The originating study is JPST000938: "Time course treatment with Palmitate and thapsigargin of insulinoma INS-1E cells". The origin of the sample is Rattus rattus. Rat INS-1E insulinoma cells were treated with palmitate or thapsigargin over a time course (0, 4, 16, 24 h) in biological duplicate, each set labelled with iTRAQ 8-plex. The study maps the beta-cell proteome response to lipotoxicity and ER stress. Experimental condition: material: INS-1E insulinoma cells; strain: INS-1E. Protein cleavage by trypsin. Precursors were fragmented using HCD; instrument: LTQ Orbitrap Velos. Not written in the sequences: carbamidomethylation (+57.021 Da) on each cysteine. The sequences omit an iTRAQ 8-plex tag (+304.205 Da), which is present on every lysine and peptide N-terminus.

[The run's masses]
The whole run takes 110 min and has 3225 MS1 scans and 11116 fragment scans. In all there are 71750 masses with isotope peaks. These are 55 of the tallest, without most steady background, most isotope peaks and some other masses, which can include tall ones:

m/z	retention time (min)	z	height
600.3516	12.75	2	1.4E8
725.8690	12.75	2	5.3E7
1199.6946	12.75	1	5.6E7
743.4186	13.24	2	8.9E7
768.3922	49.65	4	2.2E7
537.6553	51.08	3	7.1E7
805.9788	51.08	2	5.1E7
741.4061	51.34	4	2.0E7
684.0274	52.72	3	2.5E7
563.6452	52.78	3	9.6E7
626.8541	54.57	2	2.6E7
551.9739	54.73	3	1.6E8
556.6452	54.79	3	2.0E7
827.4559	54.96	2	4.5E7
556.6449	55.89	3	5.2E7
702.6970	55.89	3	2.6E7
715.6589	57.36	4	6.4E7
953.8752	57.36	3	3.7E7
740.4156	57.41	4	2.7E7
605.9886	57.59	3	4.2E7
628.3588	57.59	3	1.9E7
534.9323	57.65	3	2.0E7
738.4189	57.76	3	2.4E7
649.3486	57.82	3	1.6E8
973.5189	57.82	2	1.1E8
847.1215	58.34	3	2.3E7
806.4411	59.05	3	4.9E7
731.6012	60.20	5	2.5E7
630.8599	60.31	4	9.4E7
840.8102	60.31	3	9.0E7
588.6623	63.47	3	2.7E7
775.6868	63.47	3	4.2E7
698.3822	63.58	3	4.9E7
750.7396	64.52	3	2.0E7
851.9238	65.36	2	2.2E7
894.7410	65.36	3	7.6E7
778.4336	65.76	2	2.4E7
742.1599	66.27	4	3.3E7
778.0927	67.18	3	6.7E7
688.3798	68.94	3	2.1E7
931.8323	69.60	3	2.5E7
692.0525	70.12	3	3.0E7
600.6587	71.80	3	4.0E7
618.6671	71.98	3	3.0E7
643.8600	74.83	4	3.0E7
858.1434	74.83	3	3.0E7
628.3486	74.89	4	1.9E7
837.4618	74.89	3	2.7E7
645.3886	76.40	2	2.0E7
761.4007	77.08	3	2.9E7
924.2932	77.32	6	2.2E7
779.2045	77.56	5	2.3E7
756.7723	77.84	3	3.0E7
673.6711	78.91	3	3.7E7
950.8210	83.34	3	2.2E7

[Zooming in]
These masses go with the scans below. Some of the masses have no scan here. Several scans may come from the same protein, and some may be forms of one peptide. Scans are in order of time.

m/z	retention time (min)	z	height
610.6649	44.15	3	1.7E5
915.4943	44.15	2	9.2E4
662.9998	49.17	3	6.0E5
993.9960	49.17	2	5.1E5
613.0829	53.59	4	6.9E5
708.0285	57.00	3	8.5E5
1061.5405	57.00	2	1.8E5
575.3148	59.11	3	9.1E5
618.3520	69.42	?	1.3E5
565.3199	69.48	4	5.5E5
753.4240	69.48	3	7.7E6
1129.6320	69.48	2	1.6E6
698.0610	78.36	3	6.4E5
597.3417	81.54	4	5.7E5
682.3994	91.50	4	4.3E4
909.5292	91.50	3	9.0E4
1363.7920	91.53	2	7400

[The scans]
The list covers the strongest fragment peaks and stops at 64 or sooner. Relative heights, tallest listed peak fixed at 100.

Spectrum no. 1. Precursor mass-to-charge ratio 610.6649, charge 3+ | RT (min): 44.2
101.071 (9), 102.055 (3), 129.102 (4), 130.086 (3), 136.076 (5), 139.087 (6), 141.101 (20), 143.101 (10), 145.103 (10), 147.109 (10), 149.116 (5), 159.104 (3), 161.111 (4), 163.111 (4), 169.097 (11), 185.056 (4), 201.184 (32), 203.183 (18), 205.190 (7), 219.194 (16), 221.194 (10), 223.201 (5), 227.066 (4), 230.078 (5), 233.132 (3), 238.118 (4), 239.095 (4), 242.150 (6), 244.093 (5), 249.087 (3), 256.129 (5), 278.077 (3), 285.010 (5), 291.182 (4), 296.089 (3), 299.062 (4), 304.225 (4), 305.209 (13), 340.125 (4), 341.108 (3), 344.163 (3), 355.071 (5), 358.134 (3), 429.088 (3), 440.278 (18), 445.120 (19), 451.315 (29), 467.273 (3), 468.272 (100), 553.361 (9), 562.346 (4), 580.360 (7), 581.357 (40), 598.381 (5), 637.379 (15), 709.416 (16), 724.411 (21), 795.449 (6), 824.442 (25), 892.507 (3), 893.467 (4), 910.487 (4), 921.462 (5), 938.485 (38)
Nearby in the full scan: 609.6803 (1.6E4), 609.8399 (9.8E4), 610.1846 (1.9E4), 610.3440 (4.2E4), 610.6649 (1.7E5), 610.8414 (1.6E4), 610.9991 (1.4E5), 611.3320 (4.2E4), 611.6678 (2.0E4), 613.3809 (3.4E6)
Proposed peptide: YLQDNPASGEK
Reliability: very strong, 99%
Labelled peaks:
468.272,b1+
581.357,b2+
938.485,b5+
451.315,y1+
824.442,b4+
724.411,y4+
141.101,int(PA-CO)
440.278,a1+
709.416,b3+
637.379,y3+
305.209,intact tag
169.097,int(PA)
101.071,Imm-Q
553.361,a2+
580.360,y2+
242.150,int(LQ)
795.449,y5+
921.462,b5-NH3+
244.093,int(QD)
230.078,int(DN)
256.129,int(PAS)
136.076,Imm-Y
562.346,y2-H2O+
910.487,a5+
238.118,int(PAS-H2O)
892.507,y6+
102.055,Imm-E
358.134,int(QDN)

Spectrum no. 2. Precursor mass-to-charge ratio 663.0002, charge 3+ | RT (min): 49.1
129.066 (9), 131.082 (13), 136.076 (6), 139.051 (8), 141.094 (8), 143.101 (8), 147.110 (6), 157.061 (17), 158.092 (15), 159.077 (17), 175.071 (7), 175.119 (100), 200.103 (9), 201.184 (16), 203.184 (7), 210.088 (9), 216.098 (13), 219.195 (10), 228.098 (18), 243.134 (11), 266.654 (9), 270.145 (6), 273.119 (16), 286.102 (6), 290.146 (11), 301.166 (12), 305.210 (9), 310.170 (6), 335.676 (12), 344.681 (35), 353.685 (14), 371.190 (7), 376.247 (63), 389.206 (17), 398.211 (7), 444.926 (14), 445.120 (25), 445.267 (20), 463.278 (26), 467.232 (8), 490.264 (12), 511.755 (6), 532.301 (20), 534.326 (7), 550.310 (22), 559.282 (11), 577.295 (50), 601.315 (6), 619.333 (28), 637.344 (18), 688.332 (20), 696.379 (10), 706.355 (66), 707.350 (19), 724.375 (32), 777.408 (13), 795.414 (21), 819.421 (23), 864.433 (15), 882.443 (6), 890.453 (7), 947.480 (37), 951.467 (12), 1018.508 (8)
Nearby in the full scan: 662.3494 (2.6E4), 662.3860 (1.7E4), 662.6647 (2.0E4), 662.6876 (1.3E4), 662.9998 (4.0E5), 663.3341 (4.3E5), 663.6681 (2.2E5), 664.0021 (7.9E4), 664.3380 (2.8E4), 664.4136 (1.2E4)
Proposed peptide: ASSSSASSAGALESSLDR
Reliability: very strong, 99%
Labelled peaks:
175.119,y1+
376.247,b1+
577.295,y5+
947.480,y9+
724.375,b5+
619.333,b4-H2O+
463.278,b2+
819.421,y7+
550.310,b3+
795.414,b6+
688.332,y6-H2O+
445.267,b2-H2O+
532.301,b3-H2O+
637.344,b4+
159.077,int(SA)
157.061,int(SS-H2O)
273.119,y2-NH3+
864.433,b7-H2O+
158.092,y1-NH3+
777.408,b6-H2O+
216.098,int(SAG)
131.082,int(SA-CO)
951.467,b8-H2O+
490.264,y4+
559.282,y5-H2O+
243.134,int(LE)
290.146,y2+
696.379,a5+
305.210,intact tag
129.066,int(AG)
200.103,int(AGA)
1018.508,y10+
175.071,int(SS)
371.190,int(GALE)
890.453,y8+
882.443,b7+

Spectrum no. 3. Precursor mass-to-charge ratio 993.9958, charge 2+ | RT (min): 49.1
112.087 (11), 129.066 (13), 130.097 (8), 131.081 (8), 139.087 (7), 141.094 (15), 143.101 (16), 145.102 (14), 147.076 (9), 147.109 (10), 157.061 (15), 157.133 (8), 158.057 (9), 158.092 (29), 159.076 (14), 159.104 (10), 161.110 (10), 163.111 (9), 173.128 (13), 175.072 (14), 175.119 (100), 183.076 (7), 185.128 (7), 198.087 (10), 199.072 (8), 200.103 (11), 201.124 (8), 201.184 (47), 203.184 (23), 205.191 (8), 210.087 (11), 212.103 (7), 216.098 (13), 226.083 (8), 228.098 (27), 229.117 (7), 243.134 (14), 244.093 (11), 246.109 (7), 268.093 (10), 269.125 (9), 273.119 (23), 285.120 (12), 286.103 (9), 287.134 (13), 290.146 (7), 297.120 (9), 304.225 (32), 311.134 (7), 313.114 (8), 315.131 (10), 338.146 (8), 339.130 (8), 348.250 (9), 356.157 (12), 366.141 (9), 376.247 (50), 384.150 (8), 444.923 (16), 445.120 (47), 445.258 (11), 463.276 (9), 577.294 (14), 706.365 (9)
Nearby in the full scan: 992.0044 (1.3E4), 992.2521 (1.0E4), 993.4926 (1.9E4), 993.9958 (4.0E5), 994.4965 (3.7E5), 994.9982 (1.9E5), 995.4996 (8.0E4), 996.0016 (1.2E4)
The same neutral mass as scan 2, in a different charge state and at about the same time. The peaks in common include scan 2's b1+, b2+, y1+, y2+ and y5+.
Proposed peptide: ASSSSASSAGALESSLDR
Reliability: strong, 90%
Labelled peaks:
175.119,y1+
376.247,b1+
158.092,y1-NH3+
228.098,int(SSA-H2O)
273.119,y2-NH3+
577.294,y5+
287.134,int(SAGA)
216.098,int(SAG)
112.087,Imm-R-NH3
200.103,int(AGA)
198.087,int(SAG-H2O)
463.276,b2+
348.250,a1+
246.109,int(SSA)
290.146,y2+

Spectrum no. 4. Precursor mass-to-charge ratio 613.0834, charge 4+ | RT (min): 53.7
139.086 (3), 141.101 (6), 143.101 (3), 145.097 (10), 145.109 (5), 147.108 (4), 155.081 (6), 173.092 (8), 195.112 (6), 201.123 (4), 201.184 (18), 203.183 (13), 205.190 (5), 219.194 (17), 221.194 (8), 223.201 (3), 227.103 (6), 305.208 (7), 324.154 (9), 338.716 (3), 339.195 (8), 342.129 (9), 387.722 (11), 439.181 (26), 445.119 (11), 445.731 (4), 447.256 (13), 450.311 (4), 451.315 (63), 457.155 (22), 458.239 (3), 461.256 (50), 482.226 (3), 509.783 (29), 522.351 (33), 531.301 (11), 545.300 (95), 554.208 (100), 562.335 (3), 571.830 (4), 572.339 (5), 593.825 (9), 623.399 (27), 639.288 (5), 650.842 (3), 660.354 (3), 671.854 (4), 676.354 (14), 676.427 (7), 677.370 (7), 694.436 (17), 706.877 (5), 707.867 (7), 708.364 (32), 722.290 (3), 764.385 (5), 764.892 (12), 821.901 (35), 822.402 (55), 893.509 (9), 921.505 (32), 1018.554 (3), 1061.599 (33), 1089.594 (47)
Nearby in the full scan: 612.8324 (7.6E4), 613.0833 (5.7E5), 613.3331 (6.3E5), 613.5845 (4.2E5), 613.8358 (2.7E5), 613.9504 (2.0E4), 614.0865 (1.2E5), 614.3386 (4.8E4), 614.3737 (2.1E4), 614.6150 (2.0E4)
Proposed peptide: RSEPFPAPPEDDIATAK
Reliability: very strong, 99%
Labelled peaks:
554.208,int(PPEDD)
545.300,b7++
451.315,y1+
822.402,b12++ isotope
461.256,b5++
1089.594,b7+
821.901,b12++
522.351,y2+
1061.599,a7+
921.505,b5+
509.783,b6++
623.399,y3+
439.181,int(PPED)
457.155,int(PEDD)
694.436,y4+
387.722,b4++
145.097,int(AT-CO)
342.129,int(PED)
893.509,a5+
593.825,b8++
324.154,int(PPE)
339.195,b3++
173.092,int(AT)
305.208,intact tag
707.867,y11-NH3++
676.427,y4-H2O+
195.112,int(PP)
155.081,int(AT-H2O)
227.103,int(EP)
764.385,b11++
706.877,b10++
671.854,y10-H2O++
660.354,b3-NH3+
1018.554,b6+
338.716,y4-H2O++

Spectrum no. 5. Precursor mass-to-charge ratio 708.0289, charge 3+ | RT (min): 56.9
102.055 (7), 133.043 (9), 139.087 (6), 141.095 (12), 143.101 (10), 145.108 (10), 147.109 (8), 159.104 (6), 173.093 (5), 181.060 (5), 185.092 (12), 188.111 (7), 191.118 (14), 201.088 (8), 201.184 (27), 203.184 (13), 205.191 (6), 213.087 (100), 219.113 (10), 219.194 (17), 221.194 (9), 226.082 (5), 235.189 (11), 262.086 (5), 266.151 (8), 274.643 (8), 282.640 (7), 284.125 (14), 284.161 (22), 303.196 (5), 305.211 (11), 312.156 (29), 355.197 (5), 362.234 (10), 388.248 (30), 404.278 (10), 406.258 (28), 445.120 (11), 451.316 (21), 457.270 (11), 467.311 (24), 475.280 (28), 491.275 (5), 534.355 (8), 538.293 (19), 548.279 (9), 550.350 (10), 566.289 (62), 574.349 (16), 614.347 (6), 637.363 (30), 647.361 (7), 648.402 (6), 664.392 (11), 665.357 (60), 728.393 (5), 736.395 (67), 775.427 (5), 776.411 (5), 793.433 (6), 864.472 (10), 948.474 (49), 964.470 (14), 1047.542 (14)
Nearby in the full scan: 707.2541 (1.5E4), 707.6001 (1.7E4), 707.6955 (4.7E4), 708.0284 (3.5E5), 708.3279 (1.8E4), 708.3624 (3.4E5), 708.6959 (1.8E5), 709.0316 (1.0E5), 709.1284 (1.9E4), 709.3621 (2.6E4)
Proposed peptide: TCVAPDVFAENM[+31.9898]K
Reliability: strong, 90%
Labelled peaks:
736.395,b4+
566.289,b2+
665.357,b3+
948.474,b6+
637.363,a3+
312.156,int(PDV)
406.258,b1+
451.316,y1+
1047.542,b7+
284.125,int(APD)
305.211,intact tag
548.279,b2-H2O+
133.043,Imm-C(cam)
102.055,Imm-E
614.347,y2+
728.393,y3+

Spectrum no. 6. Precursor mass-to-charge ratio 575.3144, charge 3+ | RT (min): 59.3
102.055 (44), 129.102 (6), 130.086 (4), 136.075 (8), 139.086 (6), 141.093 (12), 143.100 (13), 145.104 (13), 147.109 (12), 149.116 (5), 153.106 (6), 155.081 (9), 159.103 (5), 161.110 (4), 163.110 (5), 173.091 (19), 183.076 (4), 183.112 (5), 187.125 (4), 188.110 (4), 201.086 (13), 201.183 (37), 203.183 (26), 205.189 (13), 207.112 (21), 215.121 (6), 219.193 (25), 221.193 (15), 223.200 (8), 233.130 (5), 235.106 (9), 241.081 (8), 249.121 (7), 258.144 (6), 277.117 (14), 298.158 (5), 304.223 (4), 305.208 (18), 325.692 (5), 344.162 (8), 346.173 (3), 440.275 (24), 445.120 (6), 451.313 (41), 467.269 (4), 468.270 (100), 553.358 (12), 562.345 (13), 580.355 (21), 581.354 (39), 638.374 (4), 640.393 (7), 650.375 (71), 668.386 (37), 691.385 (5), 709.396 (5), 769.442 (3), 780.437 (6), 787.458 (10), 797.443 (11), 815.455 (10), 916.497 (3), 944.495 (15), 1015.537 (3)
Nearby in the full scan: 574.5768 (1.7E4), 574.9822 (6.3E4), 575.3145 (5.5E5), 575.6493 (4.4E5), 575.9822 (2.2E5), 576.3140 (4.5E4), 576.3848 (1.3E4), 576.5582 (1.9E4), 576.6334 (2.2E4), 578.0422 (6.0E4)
Proposed peptide: YLSFEAEEK
Reliability: very strong, 99%
Labelled peaks:
468.270,b1+
650.375,b3-H2O+
102.055,Imm-E
451.313,y1+
581.354,b2+
668.386,b3+
440.275,a1+
207.112,int(SF-CO)
580.355,y2+
173.091,int(EA-CO)
305.208,intact tag
944.495,b5+
277.117,int(FE)
201.086,int(EA)
562.345,y2-H2O+
553.358,a2+
797.443,b4-H2O+
815.455,b4+
787.458,a4+
235.106,int(SF)
136.075,Imm-Y
640.393,a3+
249.121,int(FE-CO)
780.437,y4+
709.396,y3+
691.385,y3-H2O+
183.076,int(EA-H2O)
1015.537,b6+
916.497,a5+

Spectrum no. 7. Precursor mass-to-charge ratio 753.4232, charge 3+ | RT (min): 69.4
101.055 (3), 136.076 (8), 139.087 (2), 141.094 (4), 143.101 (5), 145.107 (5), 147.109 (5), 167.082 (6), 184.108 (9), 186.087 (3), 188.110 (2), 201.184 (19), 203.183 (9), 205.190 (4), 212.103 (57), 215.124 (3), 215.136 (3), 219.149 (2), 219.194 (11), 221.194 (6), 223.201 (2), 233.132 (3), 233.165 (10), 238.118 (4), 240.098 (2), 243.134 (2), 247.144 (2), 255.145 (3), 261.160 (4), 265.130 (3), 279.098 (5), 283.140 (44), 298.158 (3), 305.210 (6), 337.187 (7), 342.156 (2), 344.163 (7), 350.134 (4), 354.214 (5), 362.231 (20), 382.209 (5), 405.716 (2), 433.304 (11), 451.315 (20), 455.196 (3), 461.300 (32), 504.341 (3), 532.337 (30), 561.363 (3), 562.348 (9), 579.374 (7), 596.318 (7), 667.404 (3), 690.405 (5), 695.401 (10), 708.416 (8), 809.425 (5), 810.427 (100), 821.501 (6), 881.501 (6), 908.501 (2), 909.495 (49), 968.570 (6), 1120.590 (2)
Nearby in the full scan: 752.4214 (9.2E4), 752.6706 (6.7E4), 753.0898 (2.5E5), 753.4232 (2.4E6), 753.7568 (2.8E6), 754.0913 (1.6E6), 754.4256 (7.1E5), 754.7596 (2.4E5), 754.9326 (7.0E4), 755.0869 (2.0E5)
Proposed peptide: GVAYDVPNAVFLEQK
Reliability: very strong, 99%
Labelled peaks:
810.427,b5+
212.103,int(PN)
909.495,b6+
283.140,int(PNA)
461.300,b2+
532.337,b3+
451.315,y1+
362.231,b1+
433.304,a2+
233.165,int(FL-CO)
695.401,b4+
562.348,y2-NH3+
184.108,int(PN-CO)
708.416,y3+
136.076,Imm-Y
579.374,y2+
881.501,a6+
821.501,y4+
968.570,y5+
305.210,intact tag
690.405,y3-H2O+
382.209,int(VPNA)
279.098,int(YD)
350.134,int(AYD)
261.160,int(FL)
561.363,y2-H2O+
667.404,a4+
215.136,int(LE-CO)
504.341,a3+
186.087,int(NA)
247.144,int(VF)
243.134,int(LE)
219.149,int(VF-CO)
1120.590,b8+

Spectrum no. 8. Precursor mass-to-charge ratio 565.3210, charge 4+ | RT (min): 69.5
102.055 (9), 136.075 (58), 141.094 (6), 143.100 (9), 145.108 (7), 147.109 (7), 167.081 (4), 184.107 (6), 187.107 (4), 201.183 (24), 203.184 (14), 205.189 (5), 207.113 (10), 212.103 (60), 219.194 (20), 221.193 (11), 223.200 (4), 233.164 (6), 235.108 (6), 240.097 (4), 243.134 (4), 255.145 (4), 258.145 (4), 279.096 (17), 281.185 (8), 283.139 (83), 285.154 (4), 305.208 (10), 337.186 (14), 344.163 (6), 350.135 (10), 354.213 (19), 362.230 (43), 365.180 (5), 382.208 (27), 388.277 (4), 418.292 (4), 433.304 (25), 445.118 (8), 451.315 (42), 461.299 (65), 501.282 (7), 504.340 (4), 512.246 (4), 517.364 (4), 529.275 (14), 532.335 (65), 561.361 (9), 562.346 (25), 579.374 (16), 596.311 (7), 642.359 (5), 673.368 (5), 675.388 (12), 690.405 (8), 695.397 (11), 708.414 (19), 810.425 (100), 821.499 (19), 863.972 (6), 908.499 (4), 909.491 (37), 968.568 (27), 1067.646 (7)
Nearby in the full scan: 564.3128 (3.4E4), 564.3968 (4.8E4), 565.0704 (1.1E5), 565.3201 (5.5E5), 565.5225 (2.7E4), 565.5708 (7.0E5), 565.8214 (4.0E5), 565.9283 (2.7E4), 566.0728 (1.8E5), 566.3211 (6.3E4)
Same neutral mass as scan 7, in a different charge state and at about the same time. The peaks in common include that scan's b4+, b5+, b6+, y1+, y2+, y3+, y4+ and y5+.
Proposed peptide: GVAYDVPNAVFLEQK
Reliability: very strong, 99%
Labelled peaks:
810.425,b5+
283.139,int(PNA)
532.335,b3+
461.299,b2+
212.103,int(PN)
136.075,Imm-Y
362.230,b1+
451.315,y1+
909.491,b6+
968.568,y5+
382.208,int(VPNA)
433.304,a2+
562.346,y2-NH3+
821.499,y4+
708.414,y3+
279.096,int(YD)
579.374,y2+
529.275,int(PNAVF)
675.388,y9++
695.397,b4+
207.113,int(AY-CO)
350.135,int(AYD)
305.208,intact tag
561.361,y2-H2O+
102.055,Imm-E
690.405,y3-H2O+
184.107,int(PN-CO)
235.108,int(AY)
863.972,y12++
642.359,int(PNAVFL)
285.154,int(NAV)
504.340,a3+
243.134,int(LE)

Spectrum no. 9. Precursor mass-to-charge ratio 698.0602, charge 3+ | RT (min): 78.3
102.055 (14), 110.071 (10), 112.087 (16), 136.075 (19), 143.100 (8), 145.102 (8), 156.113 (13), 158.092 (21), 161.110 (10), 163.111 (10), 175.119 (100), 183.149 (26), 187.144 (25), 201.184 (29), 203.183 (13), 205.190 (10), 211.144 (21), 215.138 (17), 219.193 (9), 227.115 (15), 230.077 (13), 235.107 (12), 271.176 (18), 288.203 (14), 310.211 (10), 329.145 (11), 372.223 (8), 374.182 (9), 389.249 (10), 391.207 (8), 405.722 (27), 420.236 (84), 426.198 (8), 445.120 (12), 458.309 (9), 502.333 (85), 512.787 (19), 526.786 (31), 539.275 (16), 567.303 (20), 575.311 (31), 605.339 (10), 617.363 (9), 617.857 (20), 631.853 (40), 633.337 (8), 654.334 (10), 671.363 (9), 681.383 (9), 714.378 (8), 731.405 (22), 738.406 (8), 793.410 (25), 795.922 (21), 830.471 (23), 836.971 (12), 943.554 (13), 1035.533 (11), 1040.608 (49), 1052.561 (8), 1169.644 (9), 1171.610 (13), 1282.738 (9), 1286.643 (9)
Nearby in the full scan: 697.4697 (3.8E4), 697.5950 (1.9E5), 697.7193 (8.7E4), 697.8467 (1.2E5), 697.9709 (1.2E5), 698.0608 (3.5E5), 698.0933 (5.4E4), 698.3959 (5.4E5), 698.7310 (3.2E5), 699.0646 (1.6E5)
Proposed peptide: DFSRLEPLVNDLTLR
Reliability: very strong, 99%
Labelled peaks:
175.119,y1+
502.333,y4+
420.236,b1+
1040.608,y9+
631.853,b8++
526.786,b6++
575.311,b7++
405.722,b4++
183.149,int(PL-CO)
793.410,b4-NH3+
187.144,int(LT-CO)
830.471,y7+
731.405,y6+
158.092,y1-NH3+
211.144,int(PL)
795.922,b11++
567.303,b2+
271.176,y2-NH3+
215.138,int(LT)
539.275,int(PLVND)
112.087,Imm-R-NH3
288.203,y2+
102.055,Imm-E
943.554,y8+
230.077,int(ND)
235.107,int(FS)
836.971,y14++
329.145,int(VND)
1035.533,b6-NH3+
310.211,int(PLV)
654.334,b3+
389.249,y3+
617.363,y5+
1282.738,y11+
681.383,b9++
1169.644,y10+
391.207,int(FSR)
714.378,y6-NH3+
372.223,y3-NH3+
738.406,b10++
1052.561,b6+

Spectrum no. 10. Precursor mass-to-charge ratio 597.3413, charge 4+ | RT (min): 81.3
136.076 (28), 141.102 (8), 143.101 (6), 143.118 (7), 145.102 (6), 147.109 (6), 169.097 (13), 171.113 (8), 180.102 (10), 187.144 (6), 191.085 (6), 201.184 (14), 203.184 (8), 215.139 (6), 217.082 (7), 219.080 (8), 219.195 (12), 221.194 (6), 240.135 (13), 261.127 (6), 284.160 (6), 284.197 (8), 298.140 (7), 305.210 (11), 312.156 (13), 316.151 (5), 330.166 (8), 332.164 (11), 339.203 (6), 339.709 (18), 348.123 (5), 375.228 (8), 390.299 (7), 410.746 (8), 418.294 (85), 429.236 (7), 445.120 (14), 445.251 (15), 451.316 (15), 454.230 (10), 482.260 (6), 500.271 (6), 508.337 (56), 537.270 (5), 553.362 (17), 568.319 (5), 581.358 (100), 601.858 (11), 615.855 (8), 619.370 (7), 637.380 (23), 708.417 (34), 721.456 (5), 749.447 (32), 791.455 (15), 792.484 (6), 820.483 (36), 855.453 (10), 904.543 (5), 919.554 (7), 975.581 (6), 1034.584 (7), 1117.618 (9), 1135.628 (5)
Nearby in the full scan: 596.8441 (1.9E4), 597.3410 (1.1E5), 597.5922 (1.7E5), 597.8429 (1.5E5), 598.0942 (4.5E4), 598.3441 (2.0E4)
Proposed peptide: LYPAAVDTIVAIM[+15.9949]AEGK
Reliability: very strong, 99%
Labelled peaks:
581.358,b2+
418.294,b1+
508.337,y2+
820.483,b5+
708.417,y4+
749.447,b4+
136.076,Imm-Y
637.380,y3+
553.362,a2+
791.455,y5-CH4SO+
451.316,y1+
312.156,int(DTI-H2O)
240.135,int(PAA)
169.097,int(PA)
305.210,intact tag
332.164,int(YPA)
855.453,y5+
454.230,int(PAAVD)
1117.618,b8-H2O+
284.197,int(IVA)
171.113,int(AV)
141.102,int(PA-CO)
219.080,int(M[+15.9949]A)
330.166,int(DTI)
390.299,a1+
217.082,int(DT)
919.554,b6+
298.140,int(VDT-H2O)
429.236,int(VDTI)
619.370,y3-H2O+
143.118,int(AV-CO)
1034.584,b7+
975.581,y7-CH4SO+
339.203,int(PAAV)
792.484,a5+
191.085,int(M[+15.9949]A-CO)
215.139,int(TI)
187.144,int(TI-CO)
261.127,int(YP)
1135.628,b8+
904.543,y6-CH4SO+
348.123,int(M[+15.9949]AE)
721.456,a4+
316.151,int(VDT)

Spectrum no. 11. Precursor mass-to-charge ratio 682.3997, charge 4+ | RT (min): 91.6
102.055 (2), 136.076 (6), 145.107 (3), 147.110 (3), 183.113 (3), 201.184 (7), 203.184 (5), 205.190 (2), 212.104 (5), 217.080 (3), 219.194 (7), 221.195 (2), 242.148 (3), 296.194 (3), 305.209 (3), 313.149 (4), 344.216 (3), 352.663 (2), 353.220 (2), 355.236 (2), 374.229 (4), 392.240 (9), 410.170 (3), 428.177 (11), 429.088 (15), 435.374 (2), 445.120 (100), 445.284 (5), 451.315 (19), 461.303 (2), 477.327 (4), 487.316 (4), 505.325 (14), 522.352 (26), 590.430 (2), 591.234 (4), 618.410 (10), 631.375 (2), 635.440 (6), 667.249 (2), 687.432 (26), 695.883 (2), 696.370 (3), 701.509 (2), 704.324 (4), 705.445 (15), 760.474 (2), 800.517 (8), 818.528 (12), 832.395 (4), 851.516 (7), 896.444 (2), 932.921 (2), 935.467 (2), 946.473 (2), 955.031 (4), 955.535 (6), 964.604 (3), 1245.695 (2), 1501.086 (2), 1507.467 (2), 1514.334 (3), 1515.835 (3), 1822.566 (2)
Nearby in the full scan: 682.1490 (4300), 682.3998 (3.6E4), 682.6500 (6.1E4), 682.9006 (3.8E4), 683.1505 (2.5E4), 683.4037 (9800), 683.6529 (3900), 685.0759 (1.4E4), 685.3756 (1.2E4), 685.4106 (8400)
Proposed peptide: SLLSLPNTDYIQLLSEIAK
Reliability: very strong, 99%
Labelled peaks:
522.352,y2+
687.432,b4-H2O+
451.315,y1+
705.445,b4+
505.325,b2+
818.528,b5+
428.177,int(PNTD)
618.410,b3+
392.240,b1+
800.517,b5-H2O+
851.516,y5+
635.440,y3+
136.076,Imm-Y
955.535,y14++ isotope
212.104,int(PN)
704.324,int(PNTDYI)
487.316,b2-H2O+
955.031,y14++
313.149,int(PNT)
477.327,a2+
591.234,int(PNTDY)
374.229,y4-NH3++
217.080,int(TD)
305.209,intact tag
242.148,int(IQ)
964.604,y6+
102.055,Imm-E
1245.695,b9+
355.236,int(IQL)
590.430,a3+

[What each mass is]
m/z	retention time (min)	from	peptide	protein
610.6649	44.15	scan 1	YLQDNPASGEK	Cyp51a1
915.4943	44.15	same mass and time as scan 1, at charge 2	YLQDNPASGEK	Cyp51a1
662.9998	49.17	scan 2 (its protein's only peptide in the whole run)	ASSSSASSAGALESSLDR	Rprd2 (rests on one peptide)
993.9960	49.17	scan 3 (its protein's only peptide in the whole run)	ASSSSASSAGALESSLDR	Rprd2 (rests on one peptide)
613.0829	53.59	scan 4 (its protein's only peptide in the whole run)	RSEPFPAPPEDDIATAK	Katnb1 (rests on one peptide)
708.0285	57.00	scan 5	TCVAPDVFAENM[+31.9898]K	Hmgcs1
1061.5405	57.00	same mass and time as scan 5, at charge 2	TCVAPDVFAENM[+31.9898]K	Hmgcs1
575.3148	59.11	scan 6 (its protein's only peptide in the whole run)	YLSFEAEEK	Pogz (rests on one peptide)
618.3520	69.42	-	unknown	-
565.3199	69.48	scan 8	GVAYDVPNAVFLEQK	Cyp51a1
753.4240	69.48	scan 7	GVAYDVPNAVFLEQK	Cyp51a1
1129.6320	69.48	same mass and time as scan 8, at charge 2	GVAYDVPNAVFLEQK	Cyp51a1
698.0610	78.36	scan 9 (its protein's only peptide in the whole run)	DFSRLEPLVNDLTLR	Ikbip (rests on one peptide)
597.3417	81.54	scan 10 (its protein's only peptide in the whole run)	LYPAAVDTIVAIM[+15.9949]AEGK	Mcts1 (rests on one peptide)
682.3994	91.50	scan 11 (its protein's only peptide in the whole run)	SLLSLPNTDYIQLLSEIAK	Prkra (rests on one peptide)
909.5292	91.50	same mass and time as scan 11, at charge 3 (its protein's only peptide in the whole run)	SLLSLPNTDYIQLLSEIAK	Prkra (rests on one peptide)
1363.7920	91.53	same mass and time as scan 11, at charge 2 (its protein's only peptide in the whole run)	SLLSLPNTDYIQLLSEIAK	Prkra (rests on one peptide)

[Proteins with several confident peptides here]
- Scans 1, 7 and 8: 2 peptides of Lanosterol 14-alpha demethylase (Cyp51a1, Q64654, Rattus norvegicus). These scans cover residues 142-156 and 426-436 of its 503 residues.